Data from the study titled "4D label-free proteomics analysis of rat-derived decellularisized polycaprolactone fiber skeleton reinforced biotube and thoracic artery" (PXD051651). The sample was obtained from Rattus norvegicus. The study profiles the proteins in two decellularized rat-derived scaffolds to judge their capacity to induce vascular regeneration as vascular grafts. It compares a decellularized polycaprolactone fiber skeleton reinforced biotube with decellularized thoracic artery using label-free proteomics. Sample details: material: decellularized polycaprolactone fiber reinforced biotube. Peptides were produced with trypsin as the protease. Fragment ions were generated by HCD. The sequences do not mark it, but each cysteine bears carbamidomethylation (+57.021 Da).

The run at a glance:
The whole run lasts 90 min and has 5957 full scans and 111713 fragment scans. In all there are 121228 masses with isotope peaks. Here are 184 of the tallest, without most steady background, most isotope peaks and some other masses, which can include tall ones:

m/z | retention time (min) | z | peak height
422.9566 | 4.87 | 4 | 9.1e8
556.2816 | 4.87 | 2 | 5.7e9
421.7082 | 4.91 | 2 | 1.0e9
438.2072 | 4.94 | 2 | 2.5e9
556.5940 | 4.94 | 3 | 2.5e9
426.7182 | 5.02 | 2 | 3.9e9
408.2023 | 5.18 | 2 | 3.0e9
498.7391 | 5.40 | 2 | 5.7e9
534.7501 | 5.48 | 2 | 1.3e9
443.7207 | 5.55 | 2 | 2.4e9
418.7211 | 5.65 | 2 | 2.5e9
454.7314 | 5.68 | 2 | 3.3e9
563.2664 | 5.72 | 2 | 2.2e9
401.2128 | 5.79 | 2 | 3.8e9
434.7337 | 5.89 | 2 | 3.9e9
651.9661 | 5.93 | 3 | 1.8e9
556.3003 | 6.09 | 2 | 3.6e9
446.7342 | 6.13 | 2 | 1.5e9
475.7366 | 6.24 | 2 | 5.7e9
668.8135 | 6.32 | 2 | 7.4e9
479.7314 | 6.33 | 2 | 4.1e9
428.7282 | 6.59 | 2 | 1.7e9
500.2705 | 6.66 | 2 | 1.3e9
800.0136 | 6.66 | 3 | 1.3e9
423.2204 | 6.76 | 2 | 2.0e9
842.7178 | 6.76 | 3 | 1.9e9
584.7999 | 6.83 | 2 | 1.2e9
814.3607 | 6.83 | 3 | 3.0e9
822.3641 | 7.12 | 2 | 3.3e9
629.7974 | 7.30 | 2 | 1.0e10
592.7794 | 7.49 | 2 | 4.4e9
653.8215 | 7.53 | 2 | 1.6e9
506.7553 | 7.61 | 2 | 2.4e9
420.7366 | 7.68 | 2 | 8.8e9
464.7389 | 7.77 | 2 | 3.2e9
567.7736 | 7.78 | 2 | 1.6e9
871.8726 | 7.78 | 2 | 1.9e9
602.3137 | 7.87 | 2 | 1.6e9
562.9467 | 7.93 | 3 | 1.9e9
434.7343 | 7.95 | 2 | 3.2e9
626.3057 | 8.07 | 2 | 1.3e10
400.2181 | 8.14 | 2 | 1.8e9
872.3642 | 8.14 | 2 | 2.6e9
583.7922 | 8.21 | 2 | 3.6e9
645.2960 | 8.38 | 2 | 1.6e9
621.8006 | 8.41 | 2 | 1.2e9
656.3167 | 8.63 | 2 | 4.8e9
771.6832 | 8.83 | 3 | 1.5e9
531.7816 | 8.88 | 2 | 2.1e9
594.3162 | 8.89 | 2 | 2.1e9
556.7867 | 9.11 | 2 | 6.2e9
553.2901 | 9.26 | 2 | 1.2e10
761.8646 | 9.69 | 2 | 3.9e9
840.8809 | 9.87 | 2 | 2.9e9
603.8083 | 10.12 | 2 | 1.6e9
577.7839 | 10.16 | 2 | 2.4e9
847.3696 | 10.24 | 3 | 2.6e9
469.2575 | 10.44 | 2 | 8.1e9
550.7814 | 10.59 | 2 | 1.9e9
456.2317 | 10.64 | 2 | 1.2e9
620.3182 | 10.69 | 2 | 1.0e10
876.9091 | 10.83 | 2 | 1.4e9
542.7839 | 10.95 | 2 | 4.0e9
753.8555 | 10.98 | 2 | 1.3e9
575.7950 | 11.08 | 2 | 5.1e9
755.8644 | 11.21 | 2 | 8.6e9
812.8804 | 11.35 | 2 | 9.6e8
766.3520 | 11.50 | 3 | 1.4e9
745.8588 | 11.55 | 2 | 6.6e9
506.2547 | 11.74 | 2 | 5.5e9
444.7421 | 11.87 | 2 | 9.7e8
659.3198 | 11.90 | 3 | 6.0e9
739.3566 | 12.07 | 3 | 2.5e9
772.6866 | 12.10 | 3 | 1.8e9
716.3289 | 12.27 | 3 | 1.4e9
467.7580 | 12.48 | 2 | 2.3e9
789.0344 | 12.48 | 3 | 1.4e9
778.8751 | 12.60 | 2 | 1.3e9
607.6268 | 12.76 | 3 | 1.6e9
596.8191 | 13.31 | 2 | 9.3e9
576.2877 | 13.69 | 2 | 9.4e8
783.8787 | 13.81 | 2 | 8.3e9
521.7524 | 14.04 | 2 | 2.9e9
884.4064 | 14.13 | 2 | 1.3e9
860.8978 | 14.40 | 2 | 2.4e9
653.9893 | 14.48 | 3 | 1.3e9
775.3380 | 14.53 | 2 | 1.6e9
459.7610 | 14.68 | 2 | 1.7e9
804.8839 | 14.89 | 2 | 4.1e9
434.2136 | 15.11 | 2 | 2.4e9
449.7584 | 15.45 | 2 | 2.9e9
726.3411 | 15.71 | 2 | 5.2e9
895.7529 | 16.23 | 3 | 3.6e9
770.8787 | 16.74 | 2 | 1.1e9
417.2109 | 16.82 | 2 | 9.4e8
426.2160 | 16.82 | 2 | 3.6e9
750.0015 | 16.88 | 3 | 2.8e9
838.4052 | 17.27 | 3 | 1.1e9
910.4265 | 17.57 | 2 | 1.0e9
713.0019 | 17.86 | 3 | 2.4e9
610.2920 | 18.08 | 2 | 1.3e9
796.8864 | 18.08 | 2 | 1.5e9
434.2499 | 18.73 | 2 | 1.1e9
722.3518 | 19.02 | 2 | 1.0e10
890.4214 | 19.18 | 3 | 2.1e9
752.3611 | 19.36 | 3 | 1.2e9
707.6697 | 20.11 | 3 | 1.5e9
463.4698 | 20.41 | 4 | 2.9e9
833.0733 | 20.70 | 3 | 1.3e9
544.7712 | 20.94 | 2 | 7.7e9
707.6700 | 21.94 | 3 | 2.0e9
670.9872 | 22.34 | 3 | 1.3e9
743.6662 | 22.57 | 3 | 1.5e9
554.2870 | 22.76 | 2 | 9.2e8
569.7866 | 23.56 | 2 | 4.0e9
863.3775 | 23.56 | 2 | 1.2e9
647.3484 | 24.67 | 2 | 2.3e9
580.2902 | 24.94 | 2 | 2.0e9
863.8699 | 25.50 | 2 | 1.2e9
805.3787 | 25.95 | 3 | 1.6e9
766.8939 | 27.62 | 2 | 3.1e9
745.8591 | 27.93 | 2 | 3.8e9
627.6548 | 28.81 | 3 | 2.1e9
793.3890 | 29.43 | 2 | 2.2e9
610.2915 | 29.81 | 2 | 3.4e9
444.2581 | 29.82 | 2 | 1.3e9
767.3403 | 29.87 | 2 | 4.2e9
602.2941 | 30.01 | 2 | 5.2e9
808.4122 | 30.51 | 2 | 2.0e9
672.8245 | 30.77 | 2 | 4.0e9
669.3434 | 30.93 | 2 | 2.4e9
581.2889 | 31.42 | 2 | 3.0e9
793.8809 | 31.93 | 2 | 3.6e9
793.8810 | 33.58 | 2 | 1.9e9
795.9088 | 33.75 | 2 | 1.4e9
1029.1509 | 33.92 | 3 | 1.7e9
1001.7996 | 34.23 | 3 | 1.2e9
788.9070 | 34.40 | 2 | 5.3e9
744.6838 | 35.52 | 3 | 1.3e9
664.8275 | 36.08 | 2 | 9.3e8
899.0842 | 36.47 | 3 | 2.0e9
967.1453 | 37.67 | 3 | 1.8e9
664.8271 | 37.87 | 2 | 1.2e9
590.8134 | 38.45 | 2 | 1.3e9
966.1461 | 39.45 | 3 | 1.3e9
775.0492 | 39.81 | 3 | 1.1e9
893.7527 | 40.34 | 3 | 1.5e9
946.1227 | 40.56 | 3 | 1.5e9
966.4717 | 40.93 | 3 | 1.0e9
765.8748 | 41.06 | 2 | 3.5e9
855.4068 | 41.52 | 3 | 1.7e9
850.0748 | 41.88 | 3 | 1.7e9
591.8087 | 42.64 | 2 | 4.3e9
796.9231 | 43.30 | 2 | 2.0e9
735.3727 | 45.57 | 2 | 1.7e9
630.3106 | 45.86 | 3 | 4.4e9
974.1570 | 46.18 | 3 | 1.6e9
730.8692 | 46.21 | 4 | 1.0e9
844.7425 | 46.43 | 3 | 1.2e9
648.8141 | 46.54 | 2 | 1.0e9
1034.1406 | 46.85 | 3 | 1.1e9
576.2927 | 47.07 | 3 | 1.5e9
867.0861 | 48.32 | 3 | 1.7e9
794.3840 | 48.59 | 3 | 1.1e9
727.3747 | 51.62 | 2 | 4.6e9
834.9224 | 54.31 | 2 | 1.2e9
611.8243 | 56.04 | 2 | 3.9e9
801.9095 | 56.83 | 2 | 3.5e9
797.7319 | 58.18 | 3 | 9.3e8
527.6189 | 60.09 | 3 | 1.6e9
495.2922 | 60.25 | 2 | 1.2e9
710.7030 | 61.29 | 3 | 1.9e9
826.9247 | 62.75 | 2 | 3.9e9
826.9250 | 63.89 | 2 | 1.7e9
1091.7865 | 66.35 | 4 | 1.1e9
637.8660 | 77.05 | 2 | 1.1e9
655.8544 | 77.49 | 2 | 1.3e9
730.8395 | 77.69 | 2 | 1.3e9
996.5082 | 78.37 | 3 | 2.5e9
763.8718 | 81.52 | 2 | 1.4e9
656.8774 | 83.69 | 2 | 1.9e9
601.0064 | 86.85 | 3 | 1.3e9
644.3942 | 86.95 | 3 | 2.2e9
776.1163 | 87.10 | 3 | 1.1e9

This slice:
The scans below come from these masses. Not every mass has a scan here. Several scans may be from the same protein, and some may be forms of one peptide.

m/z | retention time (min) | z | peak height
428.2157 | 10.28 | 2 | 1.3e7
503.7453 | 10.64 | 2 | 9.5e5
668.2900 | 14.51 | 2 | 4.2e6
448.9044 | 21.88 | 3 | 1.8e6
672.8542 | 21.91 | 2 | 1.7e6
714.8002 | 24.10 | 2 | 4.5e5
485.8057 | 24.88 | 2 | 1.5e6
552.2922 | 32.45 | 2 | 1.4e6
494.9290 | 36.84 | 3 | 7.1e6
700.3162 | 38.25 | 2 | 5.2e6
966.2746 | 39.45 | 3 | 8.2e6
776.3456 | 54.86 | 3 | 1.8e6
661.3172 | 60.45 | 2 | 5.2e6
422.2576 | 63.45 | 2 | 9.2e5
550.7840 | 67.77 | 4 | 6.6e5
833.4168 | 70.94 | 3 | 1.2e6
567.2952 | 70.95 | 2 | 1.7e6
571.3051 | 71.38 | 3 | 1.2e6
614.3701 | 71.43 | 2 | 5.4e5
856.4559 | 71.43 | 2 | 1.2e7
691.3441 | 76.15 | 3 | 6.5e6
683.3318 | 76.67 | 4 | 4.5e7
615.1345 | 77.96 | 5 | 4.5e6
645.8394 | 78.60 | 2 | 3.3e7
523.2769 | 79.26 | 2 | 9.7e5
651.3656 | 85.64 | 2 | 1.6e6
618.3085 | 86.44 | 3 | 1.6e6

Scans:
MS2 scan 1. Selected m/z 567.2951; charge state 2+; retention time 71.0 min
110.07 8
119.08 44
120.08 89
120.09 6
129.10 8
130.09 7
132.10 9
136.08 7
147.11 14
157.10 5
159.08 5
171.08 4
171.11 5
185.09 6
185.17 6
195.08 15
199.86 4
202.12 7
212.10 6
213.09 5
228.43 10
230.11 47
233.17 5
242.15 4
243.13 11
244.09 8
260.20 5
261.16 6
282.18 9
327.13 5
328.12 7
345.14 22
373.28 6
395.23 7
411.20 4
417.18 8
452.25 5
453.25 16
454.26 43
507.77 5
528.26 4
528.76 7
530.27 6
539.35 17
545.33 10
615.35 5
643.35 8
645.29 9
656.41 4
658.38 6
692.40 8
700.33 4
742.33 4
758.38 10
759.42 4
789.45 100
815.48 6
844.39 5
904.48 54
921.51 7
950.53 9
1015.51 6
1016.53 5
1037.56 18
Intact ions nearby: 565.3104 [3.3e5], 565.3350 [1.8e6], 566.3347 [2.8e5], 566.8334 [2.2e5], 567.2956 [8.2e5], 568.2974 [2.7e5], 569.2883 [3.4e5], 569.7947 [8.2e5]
Sequence: TQDPFGDLLK (prob. 0.99)
Interpreted peaks:
ion	m/z
Imm-F	120.08
y1-H2O	129.10
y1-NH3	130.09
y1	147.11
a2	202.12
b2-H2O	212.10
b2-NH3	213.09
b2	230.11
int. QD	244.09
y2	260.20
b3-H2O	327.13
b3-NH3	328.12
b3	345.14
y3	373.28
y7 2+	395.23
int. DPFG	417.18
y9-H2O 2+	507.77
int. PFGDL	530.27
y5	545.33
int. PFGDLL	643.35
y6	692.40
y7	789.45
y8	904.48
y9-NH3	1015.51

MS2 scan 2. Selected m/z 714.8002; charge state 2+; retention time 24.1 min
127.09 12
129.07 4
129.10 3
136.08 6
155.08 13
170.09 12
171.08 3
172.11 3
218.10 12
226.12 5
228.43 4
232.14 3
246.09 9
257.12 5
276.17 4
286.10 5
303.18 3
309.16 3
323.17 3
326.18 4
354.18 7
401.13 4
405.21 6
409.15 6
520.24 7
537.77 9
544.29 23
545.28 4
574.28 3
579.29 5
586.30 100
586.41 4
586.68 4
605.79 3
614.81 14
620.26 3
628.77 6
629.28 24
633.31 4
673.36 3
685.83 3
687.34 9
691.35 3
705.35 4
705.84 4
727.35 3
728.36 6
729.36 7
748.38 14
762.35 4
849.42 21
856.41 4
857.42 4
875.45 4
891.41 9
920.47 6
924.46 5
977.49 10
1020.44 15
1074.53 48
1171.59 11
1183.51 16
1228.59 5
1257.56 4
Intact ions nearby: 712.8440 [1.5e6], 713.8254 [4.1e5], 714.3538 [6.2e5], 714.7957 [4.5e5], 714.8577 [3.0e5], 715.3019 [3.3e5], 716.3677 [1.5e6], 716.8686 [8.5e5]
Sequence: NMYEEEIN[+0.9840]ETR (prob. 0.99)
Interpreted peaks:
ion	m/z
Imm-Y	136.08
a2	218.10
b2	246.09
y2	276.17
y3	405.21
b3	409.15
y4	520.24
y5	633.31
y6	762.35
y7	891.41
y8	1020.44
y9	1183.51

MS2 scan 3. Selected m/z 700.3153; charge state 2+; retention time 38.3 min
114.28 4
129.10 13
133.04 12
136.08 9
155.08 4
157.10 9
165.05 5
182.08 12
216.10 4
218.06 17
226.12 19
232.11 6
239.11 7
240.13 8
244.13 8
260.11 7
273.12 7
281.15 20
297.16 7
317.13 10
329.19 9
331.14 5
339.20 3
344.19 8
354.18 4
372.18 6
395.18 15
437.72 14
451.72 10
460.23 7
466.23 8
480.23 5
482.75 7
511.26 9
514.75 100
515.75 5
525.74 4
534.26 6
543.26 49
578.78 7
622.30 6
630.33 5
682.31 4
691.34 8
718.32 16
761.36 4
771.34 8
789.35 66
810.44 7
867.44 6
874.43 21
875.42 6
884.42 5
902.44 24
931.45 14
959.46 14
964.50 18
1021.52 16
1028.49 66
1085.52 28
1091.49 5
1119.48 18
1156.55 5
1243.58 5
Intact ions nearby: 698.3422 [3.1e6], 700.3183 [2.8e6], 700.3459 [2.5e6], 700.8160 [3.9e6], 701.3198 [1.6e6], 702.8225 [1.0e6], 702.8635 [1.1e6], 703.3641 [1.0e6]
Sequence: THSYGTAAIGCVY (prob. 0.99)
Interpreted peaks:
ion	m/z
Imm-C(cam)	133.04
Imm-Y	136.08
y1	182.08
int. TAA-H2O	226.12
b2	239.11
int. TAA	244.13
y2	281.15
int. GCV	317.13
int. IGC	331.14
b8 2+	395.18
b9 2+	451.72
b10 2+	480.23
y6	682.31
b7	718.32
a8	761.36
b8-H2O	771.34
b8	789.35
b9-H2O	884.42
b9	902.44
b10	959.46
a11	1091.49
b11	1119.48

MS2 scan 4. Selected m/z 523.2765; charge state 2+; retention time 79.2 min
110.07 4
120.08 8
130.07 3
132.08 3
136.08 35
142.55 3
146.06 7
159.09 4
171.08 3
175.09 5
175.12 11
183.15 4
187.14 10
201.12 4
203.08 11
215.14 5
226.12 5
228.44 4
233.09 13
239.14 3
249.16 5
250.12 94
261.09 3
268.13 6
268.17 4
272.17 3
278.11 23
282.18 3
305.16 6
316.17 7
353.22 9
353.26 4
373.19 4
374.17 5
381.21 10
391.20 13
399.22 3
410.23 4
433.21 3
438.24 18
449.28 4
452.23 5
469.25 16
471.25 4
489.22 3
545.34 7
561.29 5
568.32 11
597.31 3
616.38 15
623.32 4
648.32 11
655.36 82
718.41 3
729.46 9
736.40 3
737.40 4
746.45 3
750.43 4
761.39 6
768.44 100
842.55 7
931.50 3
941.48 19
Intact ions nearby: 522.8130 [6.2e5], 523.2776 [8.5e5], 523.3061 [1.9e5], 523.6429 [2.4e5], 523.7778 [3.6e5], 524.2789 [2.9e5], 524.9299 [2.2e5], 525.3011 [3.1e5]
Sequence: NYLSVFFR (prob. 0.99)
Interpreted peaks:
ion	m/z
Imm-F	120.08
Imm-Y	136.08
y1	175.12
int. LS	201.12
a2	250.12
b2-NH3	261.09
b2	278.11
y2-NH3	305.16
b3-H2O	373.19
b3-NH3	374.17
b3	391.20
y3-NH3	452.23
y3	469.25
y4	568.32
y5	655.36
y6-H2O	750.43
y6	768.44
y7	931.50
Likely interfering peptide: MALLATVLGR [z=2] - b2 203.08, b3 316.17, y5 545.34, y6 616.38, y7 729.46, y8 842.55

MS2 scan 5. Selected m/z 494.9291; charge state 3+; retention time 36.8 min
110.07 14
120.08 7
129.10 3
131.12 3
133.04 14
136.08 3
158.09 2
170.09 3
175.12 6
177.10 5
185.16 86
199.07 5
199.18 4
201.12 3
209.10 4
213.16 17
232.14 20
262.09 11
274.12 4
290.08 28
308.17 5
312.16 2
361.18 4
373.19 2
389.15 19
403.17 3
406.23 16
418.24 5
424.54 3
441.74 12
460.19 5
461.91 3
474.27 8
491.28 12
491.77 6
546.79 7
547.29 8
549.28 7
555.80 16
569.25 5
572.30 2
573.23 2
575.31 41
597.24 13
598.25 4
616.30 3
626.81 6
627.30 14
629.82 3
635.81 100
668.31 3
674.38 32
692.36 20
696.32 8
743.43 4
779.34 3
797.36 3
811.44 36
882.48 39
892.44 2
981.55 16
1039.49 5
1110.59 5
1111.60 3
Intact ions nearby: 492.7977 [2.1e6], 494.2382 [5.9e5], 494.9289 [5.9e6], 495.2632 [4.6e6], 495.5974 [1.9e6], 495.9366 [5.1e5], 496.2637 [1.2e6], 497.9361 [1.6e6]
Sequence: VICEVAHVTLEGR (prob. 0.99)
Interpreted peaks:
ion	m/z
Imm-H	110.07
Imm-C(cam)	133.04
y1-NH3	158.09
y1	175.12
a2	185.16
int. VT	201.12
int. AH	209.10
b2	213.16
y2	232.14
int. CE-CO	262.09
int. IC	274.12
int. CE	290.08
int. VAH	308.17
y3	361.18
b3	373.19
int. CEV	389.15
int. ICE	403.17
y7 2+	406.23
y8 2+	441.74
int. CEVA	460.19
y12 3+	461.91
y4	474.27
y9 2+	491.28
y10-H2O 2+	546.79
y10-NH3 2+	547.29
y10 2+	555.80
y5	575.31
y11-H2O 2+	626.81
y11-NH3 2+	627.30
y11 2+	635.81
y6	674.38
y12 2+	692.36
y7	811.44
y8	882.48
y9	981.55
y10	1110.59

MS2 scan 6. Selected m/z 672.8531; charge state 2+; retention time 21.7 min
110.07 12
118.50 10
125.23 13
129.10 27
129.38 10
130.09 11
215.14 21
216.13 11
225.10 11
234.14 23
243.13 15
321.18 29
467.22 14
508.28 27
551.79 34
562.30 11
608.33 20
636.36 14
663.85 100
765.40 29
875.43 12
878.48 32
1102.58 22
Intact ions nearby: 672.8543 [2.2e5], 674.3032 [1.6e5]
Sequence: ELSHLETTISSK (prob. 0.99)
Interpreted peaks:
ion	m/z
Imm-H	110.07
y1-H2O	129.10
y1-NH3	130.09
a2	215.14
y2-H2O	216.13
int. SH	225.10
y2	234.14
b2	243.13
y3	321.18
b4	467.22
y9 2+	508.28
y10 2+	551.79
b5-H2O	562.30
y11 2+	608.33
y6	636.36
precursor-H2O 2+	663.85
y7	765.40
y8	878.48
y10	1102.58

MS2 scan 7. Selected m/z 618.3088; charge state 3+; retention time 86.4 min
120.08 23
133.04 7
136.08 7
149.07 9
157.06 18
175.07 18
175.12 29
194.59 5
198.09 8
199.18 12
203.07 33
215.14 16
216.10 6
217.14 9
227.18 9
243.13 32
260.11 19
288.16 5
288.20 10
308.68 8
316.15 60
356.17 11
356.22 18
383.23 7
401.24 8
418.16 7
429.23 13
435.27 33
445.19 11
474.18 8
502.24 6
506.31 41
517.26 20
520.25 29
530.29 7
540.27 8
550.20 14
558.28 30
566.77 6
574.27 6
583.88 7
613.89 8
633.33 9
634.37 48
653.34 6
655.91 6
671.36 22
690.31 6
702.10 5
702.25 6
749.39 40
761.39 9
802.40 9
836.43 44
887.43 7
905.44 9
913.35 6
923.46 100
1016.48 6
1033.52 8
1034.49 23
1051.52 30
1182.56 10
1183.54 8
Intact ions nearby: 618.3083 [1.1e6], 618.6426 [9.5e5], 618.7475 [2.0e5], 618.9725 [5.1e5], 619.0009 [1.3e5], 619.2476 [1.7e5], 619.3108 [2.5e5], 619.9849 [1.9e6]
Sequence: SDLIELMQSSDQAFLR (prob. 0.99)
Interpreted peaks:
ion	m/z
Imm-F	120.08
a2	175.07
y1	175.12
int. QS-H2O	198.09
int. LI-CO	199.18
b2	203.07
int. IE-CO	215.14
int. QS	216.10
int. LI	227.18
int. IE	243.13
int. MQ	260.11
a3	288.16
y2	288.20
b3	316.15
int. LIE	356.22
a4	401.24
int. QSSD	418.16
b4	429.23
y3	435.27
int. ELMQ	502.24
y4	506.31
y9-H2O 2+	517.26
b5-H2O	540.27
b5	558.28
y5	634.37
b6-H2O	653.34
b6	671.36
y6	749.39
b7	802.40
y7	836.43
y8-H2O	905.44
y8	923.46
y9-H2O	1033.52
y9-NH3	1034.49
y9	1051.52
y10	1182.56

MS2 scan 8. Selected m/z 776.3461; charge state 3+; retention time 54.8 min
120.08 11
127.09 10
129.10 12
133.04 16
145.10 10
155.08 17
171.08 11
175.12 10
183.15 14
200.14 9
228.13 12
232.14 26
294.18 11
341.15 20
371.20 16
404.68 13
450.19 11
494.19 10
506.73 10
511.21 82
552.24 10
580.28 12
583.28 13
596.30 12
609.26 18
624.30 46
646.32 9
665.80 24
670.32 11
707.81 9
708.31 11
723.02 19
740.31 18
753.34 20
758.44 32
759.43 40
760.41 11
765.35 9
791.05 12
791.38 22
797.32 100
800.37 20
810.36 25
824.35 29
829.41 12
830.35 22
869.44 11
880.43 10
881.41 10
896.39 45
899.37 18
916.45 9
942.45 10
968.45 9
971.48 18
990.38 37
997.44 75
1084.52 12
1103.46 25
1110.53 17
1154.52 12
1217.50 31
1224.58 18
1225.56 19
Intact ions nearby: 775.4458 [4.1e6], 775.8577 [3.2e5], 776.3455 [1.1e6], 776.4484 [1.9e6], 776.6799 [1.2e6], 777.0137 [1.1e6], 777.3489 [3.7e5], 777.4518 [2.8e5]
Sequence: DRVPDSCCINITVGCGNDFK (prob. 0.99)
Interpreted peaks:
ion	m/z
Imm-F	120.08
y1-H2O	129.10
Imm-C(cam)	133.04
int. IN-CO	200.14
int. IN	228.13
y2	294.18
b3	371.20
b9 2+	552.24
y5	580.28
b5	583.28
b10 2+	609.26
b11 2+	665.80
b6	670.32
b12-NH3 2+	707.81
b12-NH3 2+ isotope	708.31
y6	740.31
y7	797.32
b7	830.35
y8	896.39
b8	990.38
y9	997.44
b9	1103.46
y10	1110.53
b10	1217.50
y11	1224.58

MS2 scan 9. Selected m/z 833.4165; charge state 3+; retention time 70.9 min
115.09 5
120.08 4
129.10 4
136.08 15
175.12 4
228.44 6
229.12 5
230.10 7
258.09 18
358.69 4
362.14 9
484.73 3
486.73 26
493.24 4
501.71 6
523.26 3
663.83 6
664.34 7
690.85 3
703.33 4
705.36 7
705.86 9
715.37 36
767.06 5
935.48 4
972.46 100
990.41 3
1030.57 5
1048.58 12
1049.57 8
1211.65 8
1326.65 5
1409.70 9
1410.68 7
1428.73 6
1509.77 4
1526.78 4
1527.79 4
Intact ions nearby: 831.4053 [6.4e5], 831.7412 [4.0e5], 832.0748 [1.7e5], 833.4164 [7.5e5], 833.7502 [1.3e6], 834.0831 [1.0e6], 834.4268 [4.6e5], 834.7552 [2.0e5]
Sequence: VEANLHGLTLYDTVPCPVTNER (prob. 0.90)
Interpreted peaks:
ion	m/z
Imm-Y	136.08
y1	175.12
b2	229.12
int. PC-CO	230.10
int. PC	258.09
y8 2+	486.73
b12 2+	663.83
b6	664.34
b13-H2O 2+	705.36
b13-H2O 2+ isotope	705.86
y6	715.37
b9	935.48
y8	972.46
b10-H2O	1030.57
b10	1048.58
b11	1211.65
b12	1326.65
b13-H2O	1409.70
b13-NH3	1410.68
b14-NH3	1509.77
b14	1526.78
b14 isotope	1527.79

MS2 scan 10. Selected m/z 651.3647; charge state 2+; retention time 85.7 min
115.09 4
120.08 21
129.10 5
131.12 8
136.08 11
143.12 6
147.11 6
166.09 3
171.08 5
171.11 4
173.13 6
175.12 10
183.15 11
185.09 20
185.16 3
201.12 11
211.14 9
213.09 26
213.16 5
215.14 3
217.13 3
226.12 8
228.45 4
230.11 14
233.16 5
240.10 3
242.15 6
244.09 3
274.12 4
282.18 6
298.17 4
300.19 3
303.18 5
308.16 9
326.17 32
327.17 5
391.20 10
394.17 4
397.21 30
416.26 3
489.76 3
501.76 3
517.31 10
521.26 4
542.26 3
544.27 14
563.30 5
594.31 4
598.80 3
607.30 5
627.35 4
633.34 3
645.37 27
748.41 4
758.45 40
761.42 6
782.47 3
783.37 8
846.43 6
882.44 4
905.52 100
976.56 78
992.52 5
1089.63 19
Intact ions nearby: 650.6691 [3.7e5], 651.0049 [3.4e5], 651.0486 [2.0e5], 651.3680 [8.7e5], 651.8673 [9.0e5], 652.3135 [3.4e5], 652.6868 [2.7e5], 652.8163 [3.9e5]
Sequence: DPLAFLQTLQR (prob. 0.99)
Interpreted peaks:
ion	m/z
Imm-F	120.08
y1	175.12
int. PL-CO	183.15
a2	185.09
int. PL	211.14
b2	213.09
int. TL	215.14
int. QT	230.11
int. LQ	242.15
int. PLA	282.18
a3	298.17
y2	303.18
b3-H2O	308.16
b3	326.17
b4	397.21
y3	416.26
y4	517.31
b5	544.27
y5-H2O	627.35
y5	645.37
y6	758.45
y7	905.52
y8	976.56
y9	1089.63

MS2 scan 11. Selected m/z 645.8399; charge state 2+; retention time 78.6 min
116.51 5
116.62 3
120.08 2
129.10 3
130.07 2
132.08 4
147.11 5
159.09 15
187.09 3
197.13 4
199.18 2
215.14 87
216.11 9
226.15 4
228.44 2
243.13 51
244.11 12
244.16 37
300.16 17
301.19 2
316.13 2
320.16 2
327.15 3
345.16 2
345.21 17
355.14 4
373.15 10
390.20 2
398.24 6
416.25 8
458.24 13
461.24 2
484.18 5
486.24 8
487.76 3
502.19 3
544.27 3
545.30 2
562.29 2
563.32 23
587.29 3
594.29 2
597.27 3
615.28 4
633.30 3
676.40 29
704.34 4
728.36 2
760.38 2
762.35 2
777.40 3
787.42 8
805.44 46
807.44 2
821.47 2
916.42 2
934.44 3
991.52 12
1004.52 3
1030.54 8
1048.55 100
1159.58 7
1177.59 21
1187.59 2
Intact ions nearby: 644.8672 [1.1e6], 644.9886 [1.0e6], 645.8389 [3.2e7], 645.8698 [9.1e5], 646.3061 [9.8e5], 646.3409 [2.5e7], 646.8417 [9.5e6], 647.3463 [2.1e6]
Sequence: LEGWELFATPK (prob. 0.99)
Interpreted peaks:
ion	m/z
Imm-F	120.08
y1-H2O	129.10
y1	147.11
Imm-W	159.09
a2	215.14
int. GW-CO	216.11
y2-H2O	226.15
b2	243.13
int. GW	244.11
y2	244.16
b3	300.16
int. WE	316.13
int. FAT	320.16
y3	345.21
int. EGW-H2O	355.14
int. EGW	373.15
int. ELF	390.20
y4-H2O	398.24
y4	416.25
a4	458.24
int. ELFA	461.24
b4	486.24
y8-NH3 2+	487.76
int. EGWE	502.19
y5-H2O	545.30
y5	563.32
b5-H2O	597.27
b5	615.28
y6	676.40
b6	728.36
y7	805.44
y8	991.52
y9-H2O	1030.54
y9	1048.55
y10-H2O	1159.58
y10	1177.59

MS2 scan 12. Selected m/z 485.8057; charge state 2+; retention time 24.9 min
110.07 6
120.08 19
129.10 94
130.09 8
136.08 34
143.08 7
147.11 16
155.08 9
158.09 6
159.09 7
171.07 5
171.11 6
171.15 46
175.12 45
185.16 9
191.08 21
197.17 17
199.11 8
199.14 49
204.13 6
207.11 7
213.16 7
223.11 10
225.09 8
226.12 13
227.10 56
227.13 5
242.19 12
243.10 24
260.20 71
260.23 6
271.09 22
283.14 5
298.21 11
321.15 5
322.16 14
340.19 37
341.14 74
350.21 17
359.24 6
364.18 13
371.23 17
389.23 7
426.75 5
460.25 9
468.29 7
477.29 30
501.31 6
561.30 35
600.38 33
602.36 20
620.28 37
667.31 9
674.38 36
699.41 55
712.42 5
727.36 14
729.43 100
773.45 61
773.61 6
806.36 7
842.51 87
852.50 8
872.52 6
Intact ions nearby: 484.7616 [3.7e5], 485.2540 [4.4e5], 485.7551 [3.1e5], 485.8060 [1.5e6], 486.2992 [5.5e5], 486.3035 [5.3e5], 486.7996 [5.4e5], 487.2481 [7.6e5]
Sequence: KLEIQALR (prob. 0.95)
Interpreted peaks:
ion	m/z
y1-NH3	158.09
y1	175.12
b2	242.19
y3	359.24
b3	371.23
precursor-NH3 2+	477.29
y5	600.38
y6	729.43
y7	842.51
Likely interfering peptide: VVVLGSGGVGK [z=2] - y1 147.11, b2 199.14, y2 204.13, b3 298.21, y7 561.30, y8 674.38, y9 773.45, y10 872.52

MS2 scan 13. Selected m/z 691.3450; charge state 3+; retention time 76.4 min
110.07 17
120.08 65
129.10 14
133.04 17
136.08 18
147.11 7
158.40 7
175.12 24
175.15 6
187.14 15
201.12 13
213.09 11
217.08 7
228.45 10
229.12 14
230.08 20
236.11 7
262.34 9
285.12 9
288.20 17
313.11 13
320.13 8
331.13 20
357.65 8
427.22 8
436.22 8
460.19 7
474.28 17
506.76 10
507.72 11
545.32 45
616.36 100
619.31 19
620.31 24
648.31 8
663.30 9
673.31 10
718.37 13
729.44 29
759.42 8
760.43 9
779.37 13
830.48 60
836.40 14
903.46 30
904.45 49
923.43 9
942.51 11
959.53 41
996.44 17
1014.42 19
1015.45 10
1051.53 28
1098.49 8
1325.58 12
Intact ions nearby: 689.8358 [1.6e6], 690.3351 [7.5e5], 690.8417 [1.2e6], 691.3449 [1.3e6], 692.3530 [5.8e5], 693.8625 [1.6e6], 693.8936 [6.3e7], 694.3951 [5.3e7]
Sequence: ESTIHTQGCVETIAAWLR (prob. 0.99)
Interpreted peaks:
ion	m/z
Imm-H	110.07
Imm-C(cam)	133.04
y1	175.12
int. VE-CO	201.12
b2	217.08
int. VE	229.12
y2	288.20
y3	474.28
b9 2+	507.72
y4	545.32
y5	616.36
b12-H2O 2+	663.30
y6	729.44
b7-H2O	779.37
y7	830.48
b8-H2O	836.40
y8-NH3	942.51
y8	959.53
b9	1014.42
b12-H2O	1325.58

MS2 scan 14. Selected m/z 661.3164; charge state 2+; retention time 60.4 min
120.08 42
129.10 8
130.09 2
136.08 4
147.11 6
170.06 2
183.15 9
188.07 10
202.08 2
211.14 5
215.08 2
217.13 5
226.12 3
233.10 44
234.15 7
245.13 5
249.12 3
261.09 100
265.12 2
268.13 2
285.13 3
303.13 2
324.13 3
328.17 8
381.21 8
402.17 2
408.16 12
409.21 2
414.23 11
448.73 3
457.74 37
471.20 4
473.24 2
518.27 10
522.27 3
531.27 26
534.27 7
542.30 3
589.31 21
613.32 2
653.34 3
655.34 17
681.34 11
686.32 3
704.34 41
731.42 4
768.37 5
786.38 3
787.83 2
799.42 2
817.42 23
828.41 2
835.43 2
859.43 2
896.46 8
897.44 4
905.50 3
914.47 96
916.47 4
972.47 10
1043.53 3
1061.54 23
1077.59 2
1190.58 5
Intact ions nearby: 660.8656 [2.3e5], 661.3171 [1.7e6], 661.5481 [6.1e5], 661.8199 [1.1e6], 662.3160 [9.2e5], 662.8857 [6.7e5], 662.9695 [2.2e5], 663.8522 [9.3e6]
Sequence: unidentified

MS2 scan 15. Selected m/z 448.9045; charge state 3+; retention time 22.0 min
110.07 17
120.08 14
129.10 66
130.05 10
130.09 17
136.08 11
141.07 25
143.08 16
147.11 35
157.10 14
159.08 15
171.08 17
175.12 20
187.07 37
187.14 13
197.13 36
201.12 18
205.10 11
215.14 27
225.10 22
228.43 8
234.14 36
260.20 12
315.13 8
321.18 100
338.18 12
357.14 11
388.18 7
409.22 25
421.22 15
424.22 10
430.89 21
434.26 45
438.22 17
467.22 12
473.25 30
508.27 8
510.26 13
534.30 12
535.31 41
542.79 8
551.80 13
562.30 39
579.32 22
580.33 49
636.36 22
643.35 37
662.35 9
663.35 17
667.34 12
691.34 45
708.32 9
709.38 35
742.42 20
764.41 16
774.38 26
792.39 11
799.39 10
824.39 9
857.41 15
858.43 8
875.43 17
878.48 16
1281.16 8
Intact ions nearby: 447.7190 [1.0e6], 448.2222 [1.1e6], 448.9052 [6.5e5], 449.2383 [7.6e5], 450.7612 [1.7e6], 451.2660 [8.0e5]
Same neutral mass as scan 6, in a different charge state and at about the same time. The peaks in common include that scan's y2, y3, y6, y8 and y9 2+.
Sequence: ELSHLETTISSK (prob. 0.99)
Interpreted peaks:
ion	m/z
Imm-H	110.07
y1-H2O	129.10
y1-NH3	130.09
y1	147.11
a2	215.14
y2	234.14
y3	321.18
int. LSH	338.18
y4	434.26
y9 2+	508.27
y5	535.31
b5-H2O	562.30
y6	636.36
b6-H2O	691.34
b7-H2O	792.39
y8	878.48

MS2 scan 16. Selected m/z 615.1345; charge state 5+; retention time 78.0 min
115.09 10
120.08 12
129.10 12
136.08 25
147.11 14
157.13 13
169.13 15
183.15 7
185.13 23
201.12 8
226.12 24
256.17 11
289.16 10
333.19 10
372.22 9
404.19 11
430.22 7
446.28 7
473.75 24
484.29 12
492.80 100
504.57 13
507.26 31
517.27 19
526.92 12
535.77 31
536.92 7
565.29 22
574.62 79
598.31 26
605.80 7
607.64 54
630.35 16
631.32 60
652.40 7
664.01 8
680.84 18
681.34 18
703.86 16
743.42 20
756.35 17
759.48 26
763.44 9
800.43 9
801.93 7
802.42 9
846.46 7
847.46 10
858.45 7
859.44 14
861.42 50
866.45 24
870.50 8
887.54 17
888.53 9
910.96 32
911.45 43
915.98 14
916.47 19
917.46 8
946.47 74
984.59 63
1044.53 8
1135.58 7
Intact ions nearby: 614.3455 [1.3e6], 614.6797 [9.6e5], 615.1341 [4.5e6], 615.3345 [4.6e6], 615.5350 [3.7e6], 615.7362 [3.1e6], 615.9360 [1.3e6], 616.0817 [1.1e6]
Sequence: RPQHQGIEPDEHSPLVAPVPQSLLLWK (prob. 0.90)
Interpreted peaks:
ion	m/z
y1-H2O	129.10
y1	147.11
int. SL	201.12
int. PQ	226.12
y2	333.19
y3	446.28
b8 2+	473.75
y8-NH3 2+	484.29
y8 2+	492.80
b13 3+	504.57
b14 3+	536.92
b15 3+	574.62
b16 3+	607.64
b17 3+	631.32
int. PQSLLL	652.40
b13 2+	756.35
y6	759.48
b7-NH3	800.43
b15 2+	861.42
y7	887.54
b16 2+	910.96
b16 2+ isotope	911.45
y8	984.59
b19 2+	1044.53

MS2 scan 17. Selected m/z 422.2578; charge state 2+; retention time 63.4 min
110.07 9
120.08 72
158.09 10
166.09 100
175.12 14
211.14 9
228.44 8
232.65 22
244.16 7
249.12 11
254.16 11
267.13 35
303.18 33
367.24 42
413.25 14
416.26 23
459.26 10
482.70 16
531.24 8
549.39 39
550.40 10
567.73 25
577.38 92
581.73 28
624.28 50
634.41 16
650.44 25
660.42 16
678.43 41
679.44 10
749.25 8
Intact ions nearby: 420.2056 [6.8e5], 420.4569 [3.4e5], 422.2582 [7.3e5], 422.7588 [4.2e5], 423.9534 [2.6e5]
Sequence: RPLPLTF (prob. 0.98)
Interpreted peaks:
ion	m/z
Imm-F	120.08
y1	166.09
int. PL	211.14
b4 2+	232.65
y2-H2O	249.12
b2	254.16
y2	267.13
b3	367.24
precursor-H2O 2+	413.25
y4-H2O	459.26
a5	549.39
b5	577.38
a6	650.44
b6-H2O	660.42
b6	678.43

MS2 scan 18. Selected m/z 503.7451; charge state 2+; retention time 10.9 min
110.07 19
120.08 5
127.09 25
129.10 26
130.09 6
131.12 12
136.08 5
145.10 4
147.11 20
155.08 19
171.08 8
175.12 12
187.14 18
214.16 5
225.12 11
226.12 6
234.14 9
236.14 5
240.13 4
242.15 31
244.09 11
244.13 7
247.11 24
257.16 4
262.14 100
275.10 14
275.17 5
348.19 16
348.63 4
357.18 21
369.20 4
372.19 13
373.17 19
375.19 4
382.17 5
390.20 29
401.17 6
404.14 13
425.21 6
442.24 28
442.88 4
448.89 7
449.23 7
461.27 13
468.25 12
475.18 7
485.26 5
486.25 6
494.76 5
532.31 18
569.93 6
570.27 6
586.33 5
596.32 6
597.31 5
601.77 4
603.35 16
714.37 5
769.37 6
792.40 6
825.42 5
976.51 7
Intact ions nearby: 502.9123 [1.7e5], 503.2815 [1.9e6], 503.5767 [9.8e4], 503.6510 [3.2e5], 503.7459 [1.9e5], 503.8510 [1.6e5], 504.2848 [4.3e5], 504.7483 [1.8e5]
Sequence: EYE[-18.0106]AALNSK (prob. 0.75); alternatively E[-18.0106]YEAALNSK (prob. 0.15)
The fragments leave the site open.
Interpreted peaks, taking the likeliest candidate:
ion	m/z
y1-H2O	129.10
y1-NH3	130.09
Imm-Y	136.08
y1	147.11
y2	234.14
b2-H2O	275.10
y3	348.19
b3	404.14
y4	461.27
b4	475.18
y5	532.31
y6-NH3	586.33
y6	603.35
y7	714.37

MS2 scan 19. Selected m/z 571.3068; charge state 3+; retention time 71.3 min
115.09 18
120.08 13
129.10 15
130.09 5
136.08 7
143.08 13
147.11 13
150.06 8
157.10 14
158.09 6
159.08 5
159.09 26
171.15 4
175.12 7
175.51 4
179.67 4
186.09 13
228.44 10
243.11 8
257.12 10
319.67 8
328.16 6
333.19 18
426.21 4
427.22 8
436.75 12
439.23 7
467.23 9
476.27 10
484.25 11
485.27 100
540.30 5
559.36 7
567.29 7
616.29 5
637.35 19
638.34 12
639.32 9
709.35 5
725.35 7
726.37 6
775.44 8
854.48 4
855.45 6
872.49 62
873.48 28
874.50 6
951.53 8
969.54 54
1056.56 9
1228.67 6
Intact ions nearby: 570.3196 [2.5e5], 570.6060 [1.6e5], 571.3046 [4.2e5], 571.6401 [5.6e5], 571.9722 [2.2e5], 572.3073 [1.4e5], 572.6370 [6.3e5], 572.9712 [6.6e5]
Sequence: AANAGVTASPPTDLIWK (prob. 0.99)
Interpreted peaks:
ion	m/z
a2	115.09
y1-H2O	129.10
y1-NH3	130.09
b2	143.08
y1	147.11
int. GV	157.10
int. AN-CO	158.09
int. AS	159.08
Imm-W	159.09
int. AN	186.09
int. NAG	243.11
b3	257.12
b4	328.16
y2	333.19
int. PTDL	427.22
y7 2+	436.75
b6-NH3	467.23
y8-H2O 2+	476.27
b6	484.25
y8 2+	485.27
y4	559.36
b7-H2O	567.29
int. PPTDLI	637.35
b9-H2O	725.35
y6	775.44
y7-H2O	854.48
y7	872.49
y8-H2O	951.53
y8	969.54

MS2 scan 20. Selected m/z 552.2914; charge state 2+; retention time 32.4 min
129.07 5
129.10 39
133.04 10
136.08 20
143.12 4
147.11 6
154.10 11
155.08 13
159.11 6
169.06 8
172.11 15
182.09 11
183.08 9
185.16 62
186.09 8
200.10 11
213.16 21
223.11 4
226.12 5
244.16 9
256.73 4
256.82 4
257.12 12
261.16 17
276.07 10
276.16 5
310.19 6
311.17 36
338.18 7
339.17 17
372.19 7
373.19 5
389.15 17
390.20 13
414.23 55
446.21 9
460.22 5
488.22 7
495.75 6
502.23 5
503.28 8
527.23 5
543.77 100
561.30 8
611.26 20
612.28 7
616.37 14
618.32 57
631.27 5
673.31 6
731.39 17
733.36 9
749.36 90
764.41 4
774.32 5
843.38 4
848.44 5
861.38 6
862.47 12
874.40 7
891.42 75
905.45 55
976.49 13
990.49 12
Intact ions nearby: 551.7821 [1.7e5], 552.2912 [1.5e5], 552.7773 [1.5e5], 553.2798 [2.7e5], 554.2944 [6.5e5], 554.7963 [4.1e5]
Sequence: IVCDLIENK (prob. 0.99)
Interpreted peaks:
ion	m/z
y1-H2O	129.10
Imm-C(cam)	133.04
y1	147.11
a2	185.16
b2	213.16
y2	261.16
y3-H2O	372.19
b3	373.19
int. CDL	389.15
y3	390.20
y7 2+	446.21
b4	488.22
y8 2+	495.75
int. CDLI	502.23
y4	503.28
precursor-NH3 2+	543.77
y5	616.37
y6	731.39
y7-NH3	874.40
y7	891.42
y8	990.49

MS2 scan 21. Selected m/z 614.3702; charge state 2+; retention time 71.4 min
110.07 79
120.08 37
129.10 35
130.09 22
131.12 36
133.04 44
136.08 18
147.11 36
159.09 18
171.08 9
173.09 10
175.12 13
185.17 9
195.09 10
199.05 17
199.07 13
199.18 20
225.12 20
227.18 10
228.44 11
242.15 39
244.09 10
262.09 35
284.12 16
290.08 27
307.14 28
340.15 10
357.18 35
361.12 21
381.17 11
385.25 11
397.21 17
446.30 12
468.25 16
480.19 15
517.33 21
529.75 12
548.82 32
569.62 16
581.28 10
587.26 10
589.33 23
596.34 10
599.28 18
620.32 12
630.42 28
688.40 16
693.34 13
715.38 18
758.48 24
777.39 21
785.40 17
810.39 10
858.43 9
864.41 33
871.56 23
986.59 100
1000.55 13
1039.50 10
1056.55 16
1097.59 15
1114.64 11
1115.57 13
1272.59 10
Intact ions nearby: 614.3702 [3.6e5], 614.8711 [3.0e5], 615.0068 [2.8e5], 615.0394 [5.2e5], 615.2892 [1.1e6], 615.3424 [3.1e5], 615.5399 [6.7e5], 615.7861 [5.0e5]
Sequence: IQDLQLASLVK (prob. 0.99)
Interpreted peaks:
ion	m/z
y1-H2O	129.10
y1-NH3	130.09
y1	147.11
b2-NH3	225.12
b2	242.15
b3-NH3	340.15
b3	357.18
y4	446.30
y5	517.33
y10-H2O 2+	548.82
b5-NH3	581.28
y6	630.42
y7	758.48
y8	871.56
y9	986.59
y10	1114.64

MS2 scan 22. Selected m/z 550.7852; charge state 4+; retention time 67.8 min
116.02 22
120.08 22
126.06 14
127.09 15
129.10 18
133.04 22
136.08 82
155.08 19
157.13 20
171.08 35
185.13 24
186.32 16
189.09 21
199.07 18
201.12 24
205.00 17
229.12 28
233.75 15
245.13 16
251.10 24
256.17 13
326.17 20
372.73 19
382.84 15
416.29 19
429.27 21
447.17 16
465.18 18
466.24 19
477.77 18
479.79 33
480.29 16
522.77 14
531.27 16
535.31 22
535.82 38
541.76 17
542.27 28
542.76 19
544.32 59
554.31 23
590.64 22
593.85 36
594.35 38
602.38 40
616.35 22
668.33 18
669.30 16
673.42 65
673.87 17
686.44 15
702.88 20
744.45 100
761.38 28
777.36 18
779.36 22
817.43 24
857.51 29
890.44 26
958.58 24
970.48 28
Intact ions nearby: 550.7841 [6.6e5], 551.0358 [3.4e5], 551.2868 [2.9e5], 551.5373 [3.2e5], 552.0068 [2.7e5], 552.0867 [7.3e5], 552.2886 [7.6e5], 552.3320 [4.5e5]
Relative to scan 13, this peptide measures about 128.10 Da heavier. Shifted by that mass: scan 13's y2 to 416.29 (y3 here), y3 to 602.38 (y4 here), y4 to 673.42 (y5 here), y5 to 744.45 (y6 here), y7 to 958.58 (y8 here).
Sequence: ESTIHTQGCVETIAAWLRK (prob. 0.99)
Interpreted peaks:
ion	m/z
y1-H2O	129.10
Imm-C(cam)	133.04
a2	189.09
b2-H2O	199.07
int. IAA	256.17
y6 2+	372.73
y3	416.29
y7 2+	429.27
y8 2+	479.79
y9-H2O 2+	535.31
y9 2+	544.32
y15 3+	590.64
y10 2+	593.85
y10 2+ isotope	594.35
y4	602.38
y5	673.42
y11 2+	673.87
y6	744.45
b7-H2O	779.36
y8	958.58

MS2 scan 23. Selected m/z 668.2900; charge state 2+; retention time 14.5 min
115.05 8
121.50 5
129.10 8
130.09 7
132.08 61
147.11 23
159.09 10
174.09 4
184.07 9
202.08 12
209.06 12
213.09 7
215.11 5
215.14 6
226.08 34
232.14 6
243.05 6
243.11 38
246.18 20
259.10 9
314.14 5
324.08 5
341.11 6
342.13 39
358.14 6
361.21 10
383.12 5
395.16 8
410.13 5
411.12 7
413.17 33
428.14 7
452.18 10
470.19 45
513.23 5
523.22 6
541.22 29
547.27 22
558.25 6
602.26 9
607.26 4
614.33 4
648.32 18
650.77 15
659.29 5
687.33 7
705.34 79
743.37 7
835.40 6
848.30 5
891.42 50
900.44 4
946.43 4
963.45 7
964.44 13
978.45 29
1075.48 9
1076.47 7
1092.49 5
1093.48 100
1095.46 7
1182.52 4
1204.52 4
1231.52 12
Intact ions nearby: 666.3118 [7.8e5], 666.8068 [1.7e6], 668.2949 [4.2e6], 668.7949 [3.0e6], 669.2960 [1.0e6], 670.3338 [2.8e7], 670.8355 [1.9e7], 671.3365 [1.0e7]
Sequence: NQN[+0.9840]SWGTGEDVK (prob. 0.90)
Interpreted peaks:
ion	m/z
y1-H2O	129.10
y1-NH3	130.09
y1	147.11
Imm-W	159.09
a2	215.11
b2-NH3	226.08
b2	243.11
y2	246.18
b3-NH3	341.11
b3	358.14
y3	361.21
b4-NH3	428.14
y5	547.27
y11-H2O 2+	602.26
y6	648.32
precursor-H2O 2+	659.29
y7-H2O	687.33
y7	705.34
y8	891.42
y9	978.45
y10-H2O	1075.48
y10	1093.48
y11-NH3	1204.52

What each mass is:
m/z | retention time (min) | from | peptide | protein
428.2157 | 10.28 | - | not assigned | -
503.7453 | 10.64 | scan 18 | EYE[-18.0106]AALNSK (site uncertain) | Lmnb1
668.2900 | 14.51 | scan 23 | NQN[+0.9840]SWGTGEDVK | Lmnb1
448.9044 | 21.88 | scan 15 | ELSHLETTISSK | Sirpa
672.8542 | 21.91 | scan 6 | ELSHLETTISSK | Sirpa
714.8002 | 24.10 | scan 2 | NMYEEEIN[+0.9840]ETR | Lmnb1
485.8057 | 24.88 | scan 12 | KLEIQALR | Myo1f
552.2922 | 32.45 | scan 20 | IVCDLIENK | Myo1f
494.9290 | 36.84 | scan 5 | VICEVAHVTLEGR | Sirpa
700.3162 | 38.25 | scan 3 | THSYGTAAIGCVY | Ndufa11
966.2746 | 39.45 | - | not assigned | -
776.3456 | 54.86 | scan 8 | DRVPDSCCINITVGCGNDFK | Cd63
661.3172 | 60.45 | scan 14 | not assigned | -
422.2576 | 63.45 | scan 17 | RPLPLTF | Myo1f
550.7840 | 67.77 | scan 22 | ESTIHTQGCVETIAAWLRK | Cd63
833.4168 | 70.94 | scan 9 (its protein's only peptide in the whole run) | VEANLHGLTLYDTVPCPVTNER | Dram2 (rests on one peptide)
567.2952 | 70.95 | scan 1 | TQDPFGDLLK | Dhx58
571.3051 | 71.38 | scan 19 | AANAGVTASPPTDLIWK | Lmnb1
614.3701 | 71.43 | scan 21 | IQDLQLASLVK | Dhx58
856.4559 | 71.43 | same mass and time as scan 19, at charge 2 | AANAGVTASPPTDLIWK | Lmnb1
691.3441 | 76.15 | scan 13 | ESTIHTQGCVETIAAWLR | Cd63
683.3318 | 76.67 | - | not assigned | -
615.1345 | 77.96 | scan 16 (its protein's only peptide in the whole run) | RPQHQGIEPDEHSPLVAPVPQSLLLWK | Mfsd12 (rests on one peptide)
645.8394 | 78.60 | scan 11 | LEGWELFATPK | Ndufa11
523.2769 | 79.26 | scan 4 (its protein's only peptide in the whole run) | NYLSVFFR | Ccr5 (rests on one peptide)
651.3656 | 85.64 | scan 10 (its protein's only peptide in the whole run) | DPLAFLQTLQR | Cyp7b1 (rests on one peptide)
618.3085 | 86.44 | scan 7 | SDLIELMQSSDQAFLR | Myo1f

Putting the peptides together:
- Scans 1 and 21: 2 peptides of RNA helicase (Dhx58, D3ZD46). These scans cover residues 225-234 and 522-532 of its 678 residues.
- Scans 2, 18, 19 and 23: 4 peptides of Lamin-B1 (Lmnb1, P70615). These scans cover residues 137-145, 210-220 and 500-528 of its 587 residues.
- Scans 3 and 11: 2 peptides of NADH dehydrogenase [ubiquinone] 1 alpha subcomplex subunit 11 (Ndufa11, Q80W89). These scans cover residues 105-117 and 130-140 of its 141 residues.
- Scans 5, 6 and 15: 2 peptides of Tyrosine-protein phosphatase non-receptor type substrate 1 (Sirpa, P97710). These scans cover residues 192-203 and 227-239 of its 509 residues.
- Scans 7, 12, 17 and 20: 4 peptides of Myosin IF (Myo1f, A0ABK0M395). These scans cover residues 489-497, 572-587, 859-866 and 911-917 of its 1144 residues.
- Scans 8, 13 and 22: 3 peptides of CD63 antigen (Cd63, P28648). These scans cover residues 163-201 of its 238 residues.